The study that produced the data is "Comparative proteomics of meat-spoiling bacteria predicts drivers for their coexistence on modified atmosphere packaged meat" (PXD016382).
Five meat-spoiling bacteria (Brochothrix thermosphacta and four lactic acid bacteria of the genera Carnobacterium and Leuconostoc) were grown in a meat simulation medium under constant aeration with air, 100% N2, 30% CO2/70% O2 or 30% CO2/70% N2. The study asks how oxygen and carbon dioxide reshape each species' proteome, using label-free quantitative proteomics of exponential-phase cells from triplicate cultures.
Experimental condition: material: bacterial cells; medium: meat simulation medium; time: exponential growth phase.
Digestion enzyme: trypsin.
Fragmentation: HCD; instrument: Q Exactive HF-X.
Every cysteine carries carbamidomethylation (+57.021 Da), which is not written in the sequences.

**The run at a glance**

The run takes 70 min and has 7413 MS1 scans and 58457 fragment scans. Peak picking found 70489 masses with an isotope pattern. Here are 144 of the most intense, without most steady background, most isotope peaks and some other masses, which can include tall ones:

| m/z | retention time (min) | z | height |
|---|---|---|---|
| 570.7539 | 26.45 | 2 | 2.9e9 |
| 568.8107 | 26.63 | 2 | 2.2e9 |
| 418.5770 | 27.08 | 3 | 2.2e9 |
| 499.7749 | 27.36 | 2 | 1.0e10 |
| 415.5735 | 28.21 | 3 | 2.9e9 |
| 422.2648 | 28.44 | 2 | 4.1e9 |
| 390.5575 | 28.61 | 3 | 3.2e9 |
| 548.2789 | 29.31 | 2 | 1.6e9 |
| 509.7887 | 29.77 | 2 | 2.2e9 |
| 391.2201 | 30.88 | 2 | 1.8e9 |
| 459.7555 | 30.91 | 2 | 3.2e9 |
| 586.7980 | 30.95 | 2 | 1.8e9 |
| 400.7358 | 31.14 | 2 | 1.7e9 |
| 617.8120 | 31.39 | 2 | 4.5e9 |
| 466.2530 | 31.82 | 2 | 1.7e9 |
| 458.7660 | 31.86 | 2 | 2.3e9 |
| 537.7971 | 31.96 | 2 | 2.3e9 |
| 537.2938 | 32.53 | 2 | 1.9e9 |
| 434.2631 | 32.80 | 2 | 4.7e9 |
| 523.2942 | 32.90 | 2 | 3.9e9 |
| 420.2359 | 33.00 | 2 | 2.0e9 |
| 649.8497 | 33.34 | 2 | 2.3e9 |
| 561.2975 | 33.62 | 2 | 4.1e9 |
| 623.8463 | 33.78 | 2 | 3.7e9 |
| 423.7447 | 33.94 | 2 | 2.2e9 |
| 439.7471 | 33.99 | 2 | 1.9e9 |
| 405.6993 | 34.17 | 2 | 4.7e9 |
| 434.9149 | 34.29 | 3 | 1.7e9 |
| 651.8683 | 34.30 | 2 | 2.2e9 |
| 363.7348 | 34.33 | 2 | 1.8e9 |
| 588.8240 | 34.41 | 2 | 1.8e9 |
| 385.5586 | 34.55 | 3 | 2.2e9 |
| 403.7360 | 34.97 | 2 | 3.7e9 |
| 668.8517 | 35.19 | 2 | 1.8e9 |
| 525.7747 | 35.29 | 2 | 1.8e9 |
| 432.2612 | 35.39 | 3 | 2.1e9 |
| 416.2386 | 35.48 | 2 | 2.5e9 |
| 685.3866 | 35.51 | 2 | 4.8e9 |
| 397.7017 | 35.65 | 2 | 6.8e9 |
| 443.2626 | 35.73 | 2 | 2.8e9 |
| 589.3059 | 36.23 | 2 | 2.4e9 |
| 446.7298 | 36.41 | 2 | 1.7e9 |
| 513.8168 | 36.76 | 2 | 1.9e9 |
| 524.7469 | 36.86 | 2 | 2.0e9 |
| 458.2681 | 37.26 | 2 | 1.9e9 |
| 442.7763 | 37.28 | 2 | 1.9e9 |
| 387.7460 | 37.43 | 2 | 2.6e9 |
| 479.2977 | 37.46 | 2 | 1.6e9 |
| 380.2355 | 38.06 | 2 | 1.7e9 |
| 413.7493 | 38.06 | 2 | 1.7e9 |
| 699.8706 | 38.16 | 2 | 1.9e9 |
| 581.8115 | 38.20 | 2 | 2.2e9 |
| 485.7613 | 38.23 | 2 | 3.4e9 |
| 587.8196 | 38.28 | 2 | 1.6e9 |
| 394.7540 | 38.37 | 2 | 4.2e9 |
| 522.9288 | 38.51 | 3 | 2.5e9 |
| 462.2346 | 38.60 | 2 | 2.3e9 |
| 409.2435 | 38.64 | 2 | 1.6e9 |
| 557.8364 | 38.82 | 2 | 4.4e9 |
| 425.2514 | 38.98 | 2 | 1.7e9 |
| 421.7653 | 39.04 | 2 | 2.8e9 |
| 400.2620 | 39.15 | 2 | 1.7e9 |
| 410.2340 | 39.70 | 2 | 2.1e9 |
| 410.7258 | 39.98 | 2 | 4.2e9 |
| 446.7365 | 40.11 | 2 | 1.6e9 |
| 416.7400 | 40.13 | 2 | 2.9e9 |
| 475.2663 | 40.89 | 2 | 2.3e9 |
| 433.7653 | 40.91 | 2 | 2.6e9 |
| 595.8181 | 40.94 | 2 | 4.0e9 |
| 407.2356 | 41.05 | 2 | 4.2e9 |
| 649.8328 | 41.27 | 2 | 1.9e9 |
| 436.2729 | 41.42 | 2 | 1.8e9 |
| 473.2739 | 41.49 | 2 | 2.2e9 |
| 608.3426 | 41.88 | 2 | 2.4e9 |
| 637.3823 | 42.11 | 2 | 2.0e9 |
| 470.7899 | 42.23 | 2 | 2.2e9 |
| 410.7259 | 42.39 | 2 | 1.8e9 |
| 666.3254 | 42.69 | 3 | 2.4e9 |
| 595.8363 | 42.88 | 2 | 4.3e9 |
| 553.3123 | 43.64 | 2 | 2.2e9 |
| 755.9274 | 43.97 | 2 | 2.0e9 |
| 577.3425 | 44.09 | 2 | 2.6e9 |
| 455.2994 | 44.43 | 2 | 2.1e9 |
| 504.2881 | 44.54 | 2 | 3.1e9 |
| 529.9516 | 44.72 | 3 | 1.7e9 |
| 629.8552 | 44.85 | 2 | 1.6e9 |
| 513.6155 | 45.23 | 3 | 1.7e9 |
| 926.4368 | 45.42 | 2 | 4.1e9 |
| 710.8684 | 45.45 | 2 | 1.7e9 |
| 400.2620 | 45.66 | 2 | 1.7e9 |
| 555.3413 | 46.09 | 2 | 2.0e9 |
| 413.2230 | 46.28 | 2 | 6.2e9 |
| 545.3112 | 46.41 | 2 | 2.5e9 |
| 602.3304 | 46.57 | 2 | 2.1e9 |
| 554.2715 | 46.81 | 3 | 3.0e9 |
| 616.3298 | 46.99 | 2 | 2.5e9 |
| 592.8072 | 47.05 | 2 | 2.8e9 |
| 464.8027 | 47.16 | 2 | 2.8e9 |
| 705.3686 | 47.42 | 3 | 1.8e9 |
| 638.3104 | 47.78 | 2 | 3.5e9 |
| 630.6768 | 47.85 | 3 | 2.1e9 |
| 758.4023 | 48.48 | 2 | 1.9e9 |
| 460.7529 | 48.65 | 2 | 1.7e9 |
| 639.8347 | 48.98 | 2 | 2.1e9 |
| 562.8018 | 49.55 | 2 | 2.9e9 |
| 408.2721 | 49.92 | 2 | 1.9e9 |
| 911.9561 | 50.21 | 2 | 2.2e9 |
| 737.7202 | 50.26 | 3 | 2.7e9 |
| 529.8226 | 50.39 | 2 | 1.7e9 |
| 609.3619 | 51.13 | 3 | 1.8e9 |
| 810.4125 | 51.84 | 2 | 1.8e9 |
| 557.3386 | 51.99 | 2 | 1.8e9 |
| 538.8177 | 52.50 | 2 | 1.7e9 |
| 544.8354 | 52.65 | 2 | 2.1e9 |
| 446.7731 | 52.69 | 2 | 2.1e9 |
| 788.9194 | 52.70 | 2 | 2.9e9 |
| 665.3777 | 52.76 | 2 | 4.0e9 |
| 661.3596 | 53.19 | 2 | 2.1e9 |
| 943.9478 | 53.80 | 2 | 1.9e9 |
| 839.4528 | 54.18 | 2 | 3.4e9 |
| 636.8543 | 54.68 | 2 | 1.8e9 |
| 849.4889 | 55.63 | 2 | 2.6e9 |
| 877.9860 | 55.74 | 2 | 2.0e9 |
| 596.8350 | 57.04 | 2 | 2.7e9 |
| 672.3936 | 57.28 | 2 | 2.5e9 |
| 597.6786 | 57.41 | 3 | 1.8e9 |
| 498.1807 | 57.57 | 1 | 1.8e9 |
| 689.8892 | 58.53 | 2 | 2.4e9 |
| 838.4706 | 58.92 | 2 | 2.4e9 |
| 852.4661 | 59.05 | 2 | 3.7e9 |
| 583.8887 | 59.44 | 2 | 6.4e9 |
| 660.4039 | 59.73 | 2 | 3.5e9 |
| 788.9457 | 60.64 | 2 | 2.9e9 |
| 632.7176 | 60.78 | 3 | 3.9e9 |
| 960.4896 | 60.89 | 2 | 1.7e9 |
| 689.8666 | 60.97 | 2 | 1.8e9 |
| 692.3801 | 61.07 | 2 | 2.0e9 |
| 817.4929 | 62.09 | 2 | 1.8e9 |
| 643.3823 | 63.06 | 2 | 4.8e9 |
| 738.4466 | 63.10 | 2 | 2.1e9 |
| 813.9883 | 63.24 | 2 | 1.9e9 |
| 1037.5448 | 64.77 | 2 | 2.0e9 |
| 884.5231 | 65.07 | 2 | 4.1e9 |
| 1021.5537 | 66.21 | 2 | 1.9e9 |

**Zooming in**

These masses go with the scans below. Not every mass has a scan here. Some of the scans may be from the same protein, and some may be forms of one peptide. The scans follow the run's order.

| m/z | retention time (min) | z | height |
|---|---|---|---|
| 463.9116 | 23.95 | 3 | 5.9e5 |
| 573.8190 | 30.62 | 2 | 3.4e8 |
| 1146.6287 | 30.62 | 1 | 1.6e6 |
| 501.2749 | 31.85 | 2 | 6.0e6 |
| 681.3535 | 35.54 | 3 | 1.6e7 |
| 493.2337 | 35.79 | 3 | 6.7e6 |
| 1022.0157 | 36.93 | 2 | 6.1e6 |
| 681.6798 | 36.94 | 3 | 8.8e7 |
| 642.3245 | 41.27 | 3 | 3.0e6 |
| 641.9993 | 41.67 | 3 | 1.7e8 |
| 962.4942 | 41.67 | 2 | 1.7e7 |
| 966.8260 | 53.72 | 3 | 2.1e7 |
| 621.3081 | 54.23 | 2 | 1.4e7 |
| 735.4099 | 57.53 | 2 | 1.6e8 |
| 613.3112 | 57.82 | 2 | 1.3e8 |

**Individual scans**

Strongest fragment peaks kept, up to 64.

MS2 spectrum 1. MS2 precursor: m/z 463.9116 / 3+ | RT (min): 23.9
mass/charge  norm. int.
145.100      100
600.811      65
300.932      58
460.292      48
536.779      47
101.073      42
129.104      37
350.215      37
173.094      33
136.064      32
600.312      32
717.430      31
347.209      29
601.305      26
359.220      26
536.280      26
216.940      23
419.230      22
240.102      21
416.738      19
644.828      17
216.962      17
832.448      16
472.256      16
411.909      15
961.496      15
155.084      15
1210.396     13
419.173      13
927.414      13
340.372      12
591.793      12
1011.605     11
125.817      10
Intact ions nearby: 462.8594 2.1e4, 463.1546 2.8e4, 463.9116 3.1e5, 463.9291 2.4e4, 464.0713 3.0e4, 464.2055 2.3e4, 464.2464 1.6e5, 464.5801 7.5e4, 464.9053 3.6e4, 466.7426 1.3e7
Top candidate: TAQQEN(deam)EKLTAR
How sure: 99%
Matched peaks:
145.100  a2
600.811  y10-NH3++
460.292  y4
536.779  y9-NH3++
101.073  immonium Q
350.215  y6-H2O++
173.094  b2
600.312  y10-H2O++
717.430  y6
347.209  y3
359.220  y6++
536.280  y9-H2O++
416.738  y7++
644.828  y11++
832.448  y7
472.256  y8-H2O++
961.496  y8
155.084  b2-H2O

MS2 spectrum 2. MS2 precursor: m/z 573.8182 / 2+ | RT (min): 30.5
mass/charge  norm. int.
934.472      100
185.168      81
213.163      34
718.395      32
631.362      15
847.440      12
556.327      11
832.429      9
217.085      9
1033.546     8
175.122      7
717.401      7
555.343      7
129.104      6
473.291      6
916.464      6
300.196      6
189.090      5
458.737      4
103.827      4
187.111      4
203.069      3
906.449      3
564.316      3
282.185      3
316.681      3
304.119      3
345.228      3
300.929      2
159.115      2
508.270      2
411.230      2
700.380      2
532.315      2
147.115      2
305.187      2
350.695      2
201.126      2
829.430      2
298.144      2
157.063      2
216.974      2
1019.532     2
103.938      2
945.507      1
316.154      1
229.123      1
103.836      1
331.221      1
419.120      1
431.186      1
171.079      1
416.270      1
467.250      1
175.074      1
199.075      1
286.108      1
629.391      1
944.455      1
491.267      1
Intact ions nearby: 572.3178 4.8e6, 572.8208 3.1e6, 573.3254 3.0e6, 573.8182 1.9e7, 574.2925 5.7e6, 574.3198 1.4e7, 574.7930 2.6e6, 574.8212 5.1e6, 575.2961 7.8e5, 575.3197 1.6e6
Top candidate: IVSESGTGAGIR
How sure: 99%
Matched peaks:
934.472  y10
185.168  a2
213.163  b2
718.395  y8
631.362  y7
847.440  y9
556.327  y6-H2O
217.085  internal-SE
1033.546  y11
175.122  y1
473.291  y5
916.464  y10-H2O
300.196  b3
189.090  internal-SE-CO
458.737  y10-H2O++
187.111  internal-VS
282.185  b3-H2O
304.119  internal-SES
345.228  y3
159.115  internal-VS-CO
508.270  y11-H2O++
411.230  b4-H2O
700.380  y8-H2O
350.695  y8-H2O++
829.430  y9-H2O
298.144  internal-VSE-H2O
316.154  internal-VSE
416.270  y4
199.075  internal-SE-H2O
286.108  internal-SES-H2O

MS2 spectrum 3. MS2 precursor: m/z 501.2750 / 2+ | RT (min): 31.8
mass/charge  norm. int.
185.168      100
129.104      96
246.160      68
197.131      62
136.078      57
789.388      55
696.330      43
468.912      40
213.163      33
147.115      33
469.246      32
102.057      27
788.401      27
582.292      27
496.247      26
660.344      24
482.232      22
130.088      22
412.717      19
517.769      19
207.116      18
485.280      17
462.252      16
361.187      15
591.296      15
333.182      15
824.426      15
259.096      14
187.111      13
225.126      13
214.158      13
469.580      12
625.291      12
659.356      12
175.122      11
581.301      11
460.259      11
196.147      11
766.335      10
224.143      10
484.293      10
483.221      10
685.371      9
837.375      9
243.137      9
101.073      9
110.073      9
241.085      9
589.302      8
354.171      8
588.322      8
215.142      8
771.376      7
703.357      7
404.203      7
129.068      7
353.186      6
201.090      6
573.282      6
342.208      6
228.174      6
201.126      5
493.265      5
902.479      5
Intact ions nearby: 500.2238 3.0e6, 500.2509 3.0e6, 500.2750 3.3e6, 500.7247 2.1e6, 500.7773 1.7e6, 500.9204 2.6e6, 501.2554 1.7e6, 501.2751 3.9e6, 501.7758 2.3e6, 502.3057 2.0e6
Top candidate: VIEAEVN(deam)AR
How sure: 99%
Matched peaks:
185.168  a2
246.160  y2
789.388  y7
213.163  b2
102.057  immonium E
660.344  y6
361.187  y3
175.122  y1
460.259  y4
589.302  y5
771.376  y7-H2O
342.208  b3
902.479  y8

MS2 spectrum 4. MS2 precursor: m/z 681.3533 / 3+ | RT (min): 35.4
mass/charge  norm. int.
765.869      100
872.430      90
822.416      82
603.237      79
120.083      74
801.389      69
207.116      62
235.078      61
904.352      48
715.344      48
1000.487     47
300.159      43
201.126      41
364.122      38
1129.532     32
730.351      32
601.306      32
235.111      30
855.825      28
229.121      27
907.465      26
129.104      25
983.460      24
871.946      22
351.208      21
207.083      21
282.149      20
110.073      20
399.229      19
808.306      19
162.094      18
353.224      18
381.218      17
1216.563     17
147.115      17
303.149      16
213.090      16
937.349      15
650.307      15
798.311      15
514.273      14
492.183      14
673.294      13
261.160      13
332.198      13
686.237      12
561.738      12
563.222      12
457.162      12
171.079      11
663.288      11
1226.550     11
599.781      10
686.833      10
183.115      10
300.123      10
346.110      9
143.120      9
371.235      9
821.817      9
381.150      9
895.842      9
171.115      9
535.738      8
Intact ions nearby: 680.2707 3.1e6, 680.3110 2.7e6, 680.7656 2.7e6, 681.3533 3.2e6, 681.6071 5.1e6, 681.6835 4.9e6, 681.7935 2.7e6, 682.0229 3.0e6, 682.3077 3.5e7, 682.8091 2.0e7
Top candidate: EVAVITGGNGGGRPDMAQAGGK
How sure: 90%
Matched peaks:
765.869  y17++
822.416  y18++
715.344  y16++
300.159  b3
201.126  a2
601.306  y13++
229.121  b2
907.465  y20++
129.104  y1-H2O
871.946  y19++
282.149  b3-H2O
399.229  b4
381.218  b4-H2O
147.115  y1
514.273  y6-NH3
261.160  y3
332.198  y4
686.833  y15++
371.235  a4
Likely also present: M(ox)SEQAAESYGFK (2+), giving b2 235.078, y3 351.208, b3 364.122, b4 492.183, b5 563.222, y6 730.351, y7 801.389, y8 872.430, y9 1000.487, y10 1129.532, y11 1216.563

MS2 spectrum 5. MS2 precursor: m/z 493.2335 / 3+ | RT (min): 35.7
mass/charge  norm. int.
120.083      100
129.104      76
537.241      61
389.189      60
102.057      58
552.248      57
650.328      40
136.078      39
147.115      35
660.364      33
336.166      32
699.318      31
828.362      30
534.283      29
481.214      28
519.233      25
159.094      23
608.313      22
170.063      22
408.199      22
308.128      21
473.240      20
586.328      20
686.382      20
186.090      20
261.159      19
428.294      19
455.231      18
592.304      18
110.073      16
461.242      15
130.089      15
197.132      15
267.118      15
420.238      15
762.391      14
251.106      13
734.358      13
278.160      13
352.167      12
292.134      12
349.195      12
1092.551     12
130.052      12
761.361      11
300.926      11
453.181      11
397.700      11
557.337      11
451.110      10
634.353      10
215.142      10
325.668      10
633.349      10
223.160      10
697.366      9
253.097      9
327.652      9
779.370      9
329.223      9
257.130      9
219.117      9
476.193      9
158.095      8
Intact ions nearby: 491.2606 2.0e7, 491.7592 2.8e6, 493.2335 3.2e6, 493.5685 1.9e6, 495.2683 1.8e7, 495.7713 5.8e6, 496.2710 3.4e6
Top candidate: VDHEAFEIEM(ox)NK
How sure: 99%
Matched peaks:
120.083  immonium F
129.104  y1-H2O
537.241  y4
102.057  immonium E
552.248  b5
650.328  y5
147.115  y1
699.318  b6
828.362  b7
481.214  b4
519.233  y4-H2O
408.199  y3
473.240  y4-CH4SO
586.328  y5-CH4SO
261.159  y2
110.073  immonium H
130.089  y1-NH3
352.167  b3
761.361  y6-H2O
453.181  internal-DHEA
325.668  y5++
779.370  y6

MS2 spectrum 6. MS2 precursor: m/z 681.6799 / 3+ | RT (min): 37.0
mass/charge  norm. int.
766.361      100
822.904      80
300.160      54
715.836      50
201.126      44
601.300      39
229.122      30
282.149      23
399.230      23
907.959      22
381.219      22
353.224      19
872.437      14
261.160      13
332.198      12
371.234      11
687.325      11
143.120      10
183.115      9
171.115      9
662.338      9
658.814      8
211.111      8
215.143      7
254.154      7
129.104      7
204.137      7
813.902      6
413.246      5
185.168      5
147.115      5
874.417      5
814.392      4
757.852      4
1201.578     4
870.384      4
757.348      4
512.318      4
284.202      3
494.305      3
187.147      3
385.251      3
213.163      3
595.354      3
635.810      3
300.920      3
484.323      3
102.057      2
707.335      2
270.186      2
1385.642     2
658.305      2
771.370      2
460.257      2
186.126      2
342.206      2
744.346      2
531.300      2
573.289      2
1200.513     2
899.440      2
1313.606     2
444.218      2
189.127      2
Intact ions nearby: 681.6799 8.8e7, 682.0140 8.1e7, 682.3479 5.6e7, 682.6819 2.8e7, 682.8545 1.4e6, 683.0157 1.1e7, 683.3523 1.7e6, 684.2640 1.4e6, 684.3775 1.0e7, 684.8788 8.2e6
Compared with scan 4, the neutral mass is about 0.98 Da heavier. Shared peaks include that scan's b2, b3, b4, y1, y3, y4 and y13++. Moved by the same mass, divided by the ion's charge: that scan's y15++ to 687.325, y16++ to 715.836, y17++ to 766.361, y18++ to 822.904, y19++ to 872.437.
Top candidate: EVAVITGGN(deam)GGGRPDMAQAGGK
How sure: 99%
Matched peaks:
766.361  y17++
822.904  y18++
300.160  b3
715.836  y16++
201.126  a2
601.300  y13++
229.122  b2
282.149  b3-H2O
399.230  b4
907.959  y20++
381.219  b4-H2O
872.437  y19++
261.160  y3
332.198  y4
371.234  a4
687.325  y15++
143.120  internal-VA-CO
171.115  internal-VA
662.338  y7
658.814  y14++
211.111  b2-H2O
215.143  internal-IT
129.104  y1-H2O
204.137  y2
813.902  y18-H2O++
185.168  internal-VI-CO
147.115  y1
874.417  y9
814.392  y18-NH3++
757.852  y17-NH3++
512.318  b5
284.202  internal-AVI
494.305  b5-H2O
187.147  internal-IT-CO
385.251  internal-AVIT
213.163  internal-VI
595.354  b6-H2O
484.323  a5
102.057  a1
270.186  internal-VAV
460.257  y5
186.126  y2-H2O
531.300  y6
899.440  y20-NH3++

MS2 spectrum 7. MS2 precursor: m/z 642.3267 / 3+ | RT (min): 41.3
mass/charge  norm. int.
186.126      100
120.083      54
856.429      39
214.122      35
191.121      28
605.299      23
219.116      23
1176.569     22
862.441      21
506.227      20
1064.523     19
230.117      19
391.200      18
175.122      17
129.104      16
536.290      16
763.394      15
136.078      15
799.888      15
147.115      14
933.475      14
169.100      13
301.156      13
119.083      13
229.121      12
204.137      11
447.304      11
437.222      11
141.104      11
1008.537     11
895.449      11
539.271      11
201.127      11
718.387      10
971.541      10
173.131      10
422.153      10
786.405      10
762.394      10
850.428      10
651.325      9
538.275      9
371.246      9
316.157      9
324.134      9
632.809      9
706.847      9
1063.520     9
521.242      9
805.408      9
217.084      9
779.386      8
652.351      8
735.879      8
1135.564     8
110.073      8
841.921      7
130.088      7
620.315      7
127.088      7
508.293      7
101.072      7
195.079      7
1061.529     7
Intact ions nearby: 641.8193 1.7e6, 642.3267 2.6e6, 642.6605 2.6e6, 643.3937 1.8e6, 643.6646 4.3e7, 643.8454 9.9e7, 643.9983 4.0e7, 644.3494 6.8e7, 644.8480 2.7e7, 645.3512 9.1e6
Top candidate: NVLGEHVN(deam)QAGSLVDSER
How sure: 90%
Not ruled out: NVLGEHVNQ(deam)AGSLVDSER, 5%
Positional isomers that this scan does not fully resolve.
Matched peaks, assuming the first:
186.126  a2
856.429  y16++
214.122  b2
605.299  y5
1176.569  y11
862.441  y8
506.227  y4
391.200  y3
175.122  y1
799.888  y15++
933.475  y9
437.222  internal-LGEH
718.387  y6
324.134  internal-GEH
706.847  y13++
805.408  y7
110.073  immonium H
101.072  immonium Q
1061.529  y10

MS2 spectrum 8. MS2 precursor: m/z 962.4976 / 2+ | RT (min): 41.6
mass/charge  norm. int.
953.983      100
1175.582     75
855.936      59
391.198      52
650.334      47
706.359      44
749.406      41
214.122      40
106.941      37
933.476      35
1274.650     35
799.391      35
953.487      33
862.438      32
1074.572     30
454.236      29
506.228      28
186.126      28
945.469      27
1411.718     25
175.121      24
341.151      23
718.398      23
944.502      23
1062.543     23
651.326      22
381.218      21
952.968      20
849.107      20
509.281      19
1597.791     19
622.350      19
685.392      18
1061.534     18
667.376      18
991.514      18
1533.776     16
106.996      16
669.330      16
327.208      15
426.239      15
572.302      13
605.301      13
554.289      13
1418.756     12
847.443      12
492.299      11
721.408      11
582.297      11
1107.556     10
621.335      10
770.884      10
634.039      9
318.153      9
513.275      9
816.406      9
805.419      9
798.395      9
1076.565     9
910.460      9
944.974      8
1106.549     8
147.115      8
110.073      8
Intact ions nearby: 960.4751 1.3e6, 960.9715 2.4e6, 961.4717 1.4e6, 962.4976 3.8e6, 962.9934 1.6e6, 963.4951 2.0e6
Against scan 7, the neutral mass is about 0.98 Da lighter. The peaks in common include that scan's y1, y3, y4, y5, y7, y8, y9 and y10. Moved by the same mass, divided by the ion's charge: that scan's y11 to 1175.582, y13++ to 706.359, y15++ to 799.391, y16++ to 855.936.
Top candidate: NVLGEHVNQAGSLVDSER
How sure: 99%
Matched peaks:
953.983  precursor-NH3++
1175.582  y11
855.936  y16++
391.198  y3
650.334  b6
706.359  y13++
749.406  b7
214.122  b2
933.476  y9
1274.650  y12
799.391  y15++
953.487  precursor-H2O++
862.438  y8
506.228  y4
186.126  a2
1411.718  y13
175.121  y1
1062.543  b10
1597.791  y15
1061.534  y10
991.514  b9
1533.776  b15
327.208  b3
605.301  y5
1418.756  b14
721.408  a7
770.884  y14++
513.275  b5
805.419  y7
110.073  immonium H

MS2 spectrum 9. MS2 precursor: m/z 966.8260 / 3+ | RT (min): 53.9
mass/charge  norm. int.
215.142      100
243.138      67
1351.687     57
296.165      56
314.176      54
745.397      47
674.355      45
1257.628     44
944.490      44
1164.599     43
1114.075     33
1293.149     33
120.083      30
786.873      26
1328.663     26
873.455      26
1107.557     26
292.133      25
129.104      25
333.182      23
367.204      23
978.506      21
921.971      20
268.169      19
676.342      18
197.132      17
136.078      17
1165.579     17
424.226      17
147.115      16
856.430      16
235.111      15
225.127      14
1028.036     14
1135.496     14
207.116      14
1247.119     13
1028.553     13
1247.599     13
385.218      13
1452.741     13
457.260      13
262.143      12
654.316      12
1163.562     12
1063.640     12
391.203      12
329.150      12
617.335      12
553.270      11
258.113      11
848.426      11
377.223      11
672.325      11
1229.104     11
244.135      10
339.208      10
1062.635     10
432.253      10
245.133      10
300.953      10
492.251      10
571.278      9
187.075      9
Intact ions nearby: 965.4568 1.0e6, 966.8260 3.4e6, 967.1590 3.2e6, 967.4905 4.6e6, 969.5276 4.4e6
Top candidate: ELAAGETGDVIFDKTPFYAQAGGQVADK
How sure: 99%
Matched peaks:
215.142  a2
243.138  b2
1351.687  y13
296.165  b3-H2O
314.176  b3
745.397  y8
674.355  y7
1257.628  y24++
944.490  y10
1164.599  y22++
1114.075  y21++
1293.149  y25++
120.083  immonium F
1328.663  y26++
873.455  y9
1107.557  y11
129.104  y1-H2O
333.182  y3
367.204  b4-H2O
978.506  y18++
921.971  y17++
676.342  y13++
136.078  immonium Y
424.226  b5-H2O
147.115  y1
856.430  y9-NH3
235.111  internal-YA
225.127  b2-H2O
1028.036  y19++
207.116  internal-YA-CO
385.218  b4
1452.741  y14
262.143  y2
654.316  b7-H2O
391.203  internal-FDK
329.150  internal-AAGE
617.335  y6
553.270  b6-H2O
258.113  internal-AGE
848.426  y16++
672.325  b7
1229.104  y23++
244.135  y2-H2O
432.253  y4
245.133  internal-PF
492.251  internal-FDKT
571.278  b6
187.075  internal-GE

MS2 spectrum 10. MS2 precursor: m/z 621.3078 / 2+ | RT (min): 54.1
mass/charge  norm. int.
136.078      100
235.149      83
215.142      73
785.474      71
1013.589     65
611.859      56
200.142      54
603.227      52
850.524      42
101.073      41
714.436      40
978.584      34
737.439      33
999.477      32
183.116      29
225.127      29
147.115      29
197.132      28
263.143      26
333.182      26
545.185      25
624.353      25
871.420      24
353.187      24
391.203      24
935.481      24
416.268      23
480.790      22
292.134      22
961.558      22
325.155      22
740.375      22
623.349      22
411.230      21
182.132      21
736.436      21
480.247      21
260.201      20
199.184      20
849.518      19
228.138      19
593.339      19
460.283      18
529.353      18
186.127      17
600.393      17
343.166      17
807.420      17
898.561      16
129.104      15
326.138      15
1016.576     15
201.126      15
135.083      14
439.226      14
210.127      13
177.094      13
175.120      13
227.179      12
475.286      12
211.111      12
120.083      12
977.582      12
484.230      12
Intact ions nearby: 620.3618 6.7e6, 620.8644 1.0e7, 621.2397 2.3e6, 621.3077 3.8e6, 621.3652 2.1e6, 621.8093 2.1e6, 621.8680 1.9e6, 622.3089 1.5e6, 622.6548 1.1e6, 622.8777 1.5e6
Top candidate: ELGAMM(ox)LFGEK
How sure: 99%
Matched peaks:
215.142  a2
999.477  y9
225.127  b2-H2O
147.115  y1
333.182  y3
871.420  y7
353.187  b4-H2O
935.481  y9-CH4SO
740.375  y6
480.247  y4
593.339  y5
807.420  y7-CH4SO
129.104  y1-H2O
120.083  immonium F
484.230  b5-H2O
Likely also present: VYQLLYAELK (2+), giving y2 260.201, b2 263.143, b3 391.203, y4 460.283, y5 623.349, y6 736.436, y7 849.518, y8 977.582

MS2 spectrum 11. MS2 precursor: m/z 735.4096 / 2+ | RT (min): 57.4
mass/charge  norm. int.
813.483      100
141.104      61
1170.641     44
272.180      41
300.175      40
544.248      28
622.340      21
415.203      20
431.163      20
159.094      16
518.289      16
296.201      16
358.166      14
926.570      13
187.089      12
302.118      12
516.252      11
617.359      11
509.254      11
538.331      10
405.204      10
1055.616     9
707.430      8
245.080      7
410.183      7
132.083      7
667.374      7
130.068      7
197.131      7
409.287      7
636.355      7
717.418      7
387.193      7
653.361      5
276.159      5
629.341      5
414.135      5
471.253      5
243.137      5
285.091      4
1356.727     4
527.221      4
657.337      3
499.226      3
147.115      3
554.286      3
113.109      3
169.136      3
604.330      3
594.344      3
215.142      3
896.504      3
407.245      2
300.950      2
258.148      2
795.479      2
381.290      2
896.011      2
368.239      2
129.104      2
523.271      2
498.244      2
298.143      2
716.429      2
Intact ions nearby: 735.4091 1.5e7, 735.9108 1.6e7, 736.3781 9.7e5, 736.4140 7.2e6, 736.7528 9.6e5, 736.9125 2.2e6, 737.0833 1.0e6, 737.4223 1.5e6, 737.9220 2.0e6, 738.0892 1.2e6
Top candidate: IWDEIPVVIEEK
How sure: 99%
Matched peaks:
813.483  y7
1170.641  y10
272.180  a2
300.175  b2
544.248  b4
415.203  b3
431.163  internal-WDE
159.094  immonium W
518.289  y4
296.201  internal-PVV
358.166  internal-DEI
926.570  y8
302.118  internal-WD
516.252  a4
617.359  y5
538.331  internal-PVVIE
405.204  y3
1055.616  y9
245.080  internal-DE
667.374  internal-PVVIEE
197.131  internal-PV
409.287  internal-IPVV
387.193  y3-H2O
276.159  y2
629.341  a5
471.253  internal-VIEE
243.137  internal-EI
1356.727  y11
657.337  b5
147.115  y1
169.136  internal-PV-CO
215.142  internal-EI-CO
407.245  y7++
258.148  y2-H2O
795.479  y7-H2O
129.104  y1-H2O
716.429  y6

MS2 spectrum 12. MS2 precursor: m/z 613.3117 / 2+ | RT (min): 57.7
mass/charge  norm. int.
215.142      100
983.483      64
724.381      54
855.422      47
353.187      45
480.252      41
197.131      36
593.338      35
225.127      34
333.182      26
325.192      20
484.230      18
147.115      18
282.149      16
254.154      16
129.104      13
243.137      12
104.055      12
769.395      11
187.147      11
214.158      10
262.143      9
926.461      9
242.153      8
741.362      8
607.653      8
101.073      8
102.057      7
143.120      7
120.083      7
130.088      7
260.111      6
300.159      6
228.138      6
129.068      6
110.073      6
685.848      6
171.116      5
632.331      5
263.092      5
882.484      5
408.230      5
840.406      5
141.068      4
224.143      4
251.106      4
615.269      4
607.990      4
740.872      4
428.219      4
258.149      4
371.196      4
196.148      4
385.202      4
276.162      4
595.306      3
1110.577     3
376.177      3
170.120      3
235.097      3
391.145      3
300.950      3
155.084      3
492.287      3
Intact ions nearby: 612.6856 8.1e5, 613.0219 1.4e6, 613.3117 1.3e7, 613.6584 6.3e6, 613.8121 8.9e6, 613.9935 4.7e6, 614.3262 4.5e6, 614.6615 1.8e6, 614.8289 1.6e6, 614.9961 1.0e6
Against scan 10, this peptide measures about 15.99 Da lighter. The peaks in common include that scan's y1, y3, y4 and y5. Moved by the same mass: scan 10's y6 to 724.381, y7 to 855.422, y9 to 983.483.
Top candidate: ELGAMMLFGEK
How sure: 99%
Matched peaks:
215.142  a2
983.483  y9
724.381  y6
855.422  y7
353.187  b4-H2O
480.252  y4
593.338  y5
225.127  b2-H2O
333.182  y3
484.230  b5-H2O
147.115  y1
282.149  b3-H2O
129.104  y1-H2O
243.137  b2
104.055  immonium M
926.461  y8
242.153  internal-LGA
101.073  internal-GA-CO
102.057  a1
143.120  internal-LG-CO
120.083  immonium F
130.088  y1-NH3
260.111  internal-GAM
300.159  b3
129.068  internal-GA
171.116  internal-LG
263.092  internal-MM
615.269  b6-H2O
428.219  y7++
258.149  y2-H2O
371.196  b4
276.162  y2
376.177  internal-MML
235.097  internal-MM-CO

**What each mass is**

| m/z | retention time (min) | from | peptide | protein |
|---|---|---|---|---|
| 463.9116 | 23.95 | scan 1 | TAQQEN(deam)EKLTAR | alaS |
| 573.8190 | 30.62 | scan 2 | IVSESGTGAGIR | alaS |
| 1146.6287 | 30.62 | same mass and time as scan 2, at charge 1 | IVSESGTGAGIR | alaS |
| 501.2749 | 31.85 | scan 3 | VIEAEVN(deam)AR | alaS |
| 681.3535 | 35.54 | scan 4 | EVAVITGGNGGGRPDMAQAGGK | alaS |
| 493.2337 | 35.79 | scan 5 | VDHEAFEIEM(ox)NK | alaS |
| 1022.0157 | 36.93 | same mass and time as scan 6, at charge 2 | EVAVITGGN(deam)GGGRPDMAQAGGK | alaS |
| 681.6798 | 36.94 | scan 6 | EVAVITGGN(deam)GGGRPDMAQAGGK | alaS |
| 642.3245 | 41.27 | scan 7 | NVLGEHVN(deam)QAGSLVDSER (site uncertain) | alaS |
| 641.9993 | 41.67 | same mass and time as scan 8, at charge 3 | NVLGEHVNQAGSLVDSER | alaS |
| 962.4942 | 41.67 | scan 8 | NVLGEHVNQAGSLVDSER | alaS |
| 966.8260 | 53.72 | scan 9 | ELAAGETGDVIFDKTPFYAQAGGQVADK | alaS |
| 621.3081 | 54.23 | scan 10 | ELGAMM(ox)LFGEK | alaS |
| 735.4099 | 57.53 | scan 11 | IWDEIPVVIEEK | alaS |
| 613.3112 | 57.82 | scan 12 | ELGAMMLFGEK | alaS |

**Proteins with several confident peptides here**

- Scans 1, 2, 3, 4, 5, 6, 7, 8, 9, 10, 11 and 12: 9 peptides of Alanine--tRNA ligase (alaS, A0A1D2KAI1). These scans cover residues 421-432, 487-514, 582-599, 617-637, 644-654, 688-699, 747-758 and 842-863 of its 881 residues.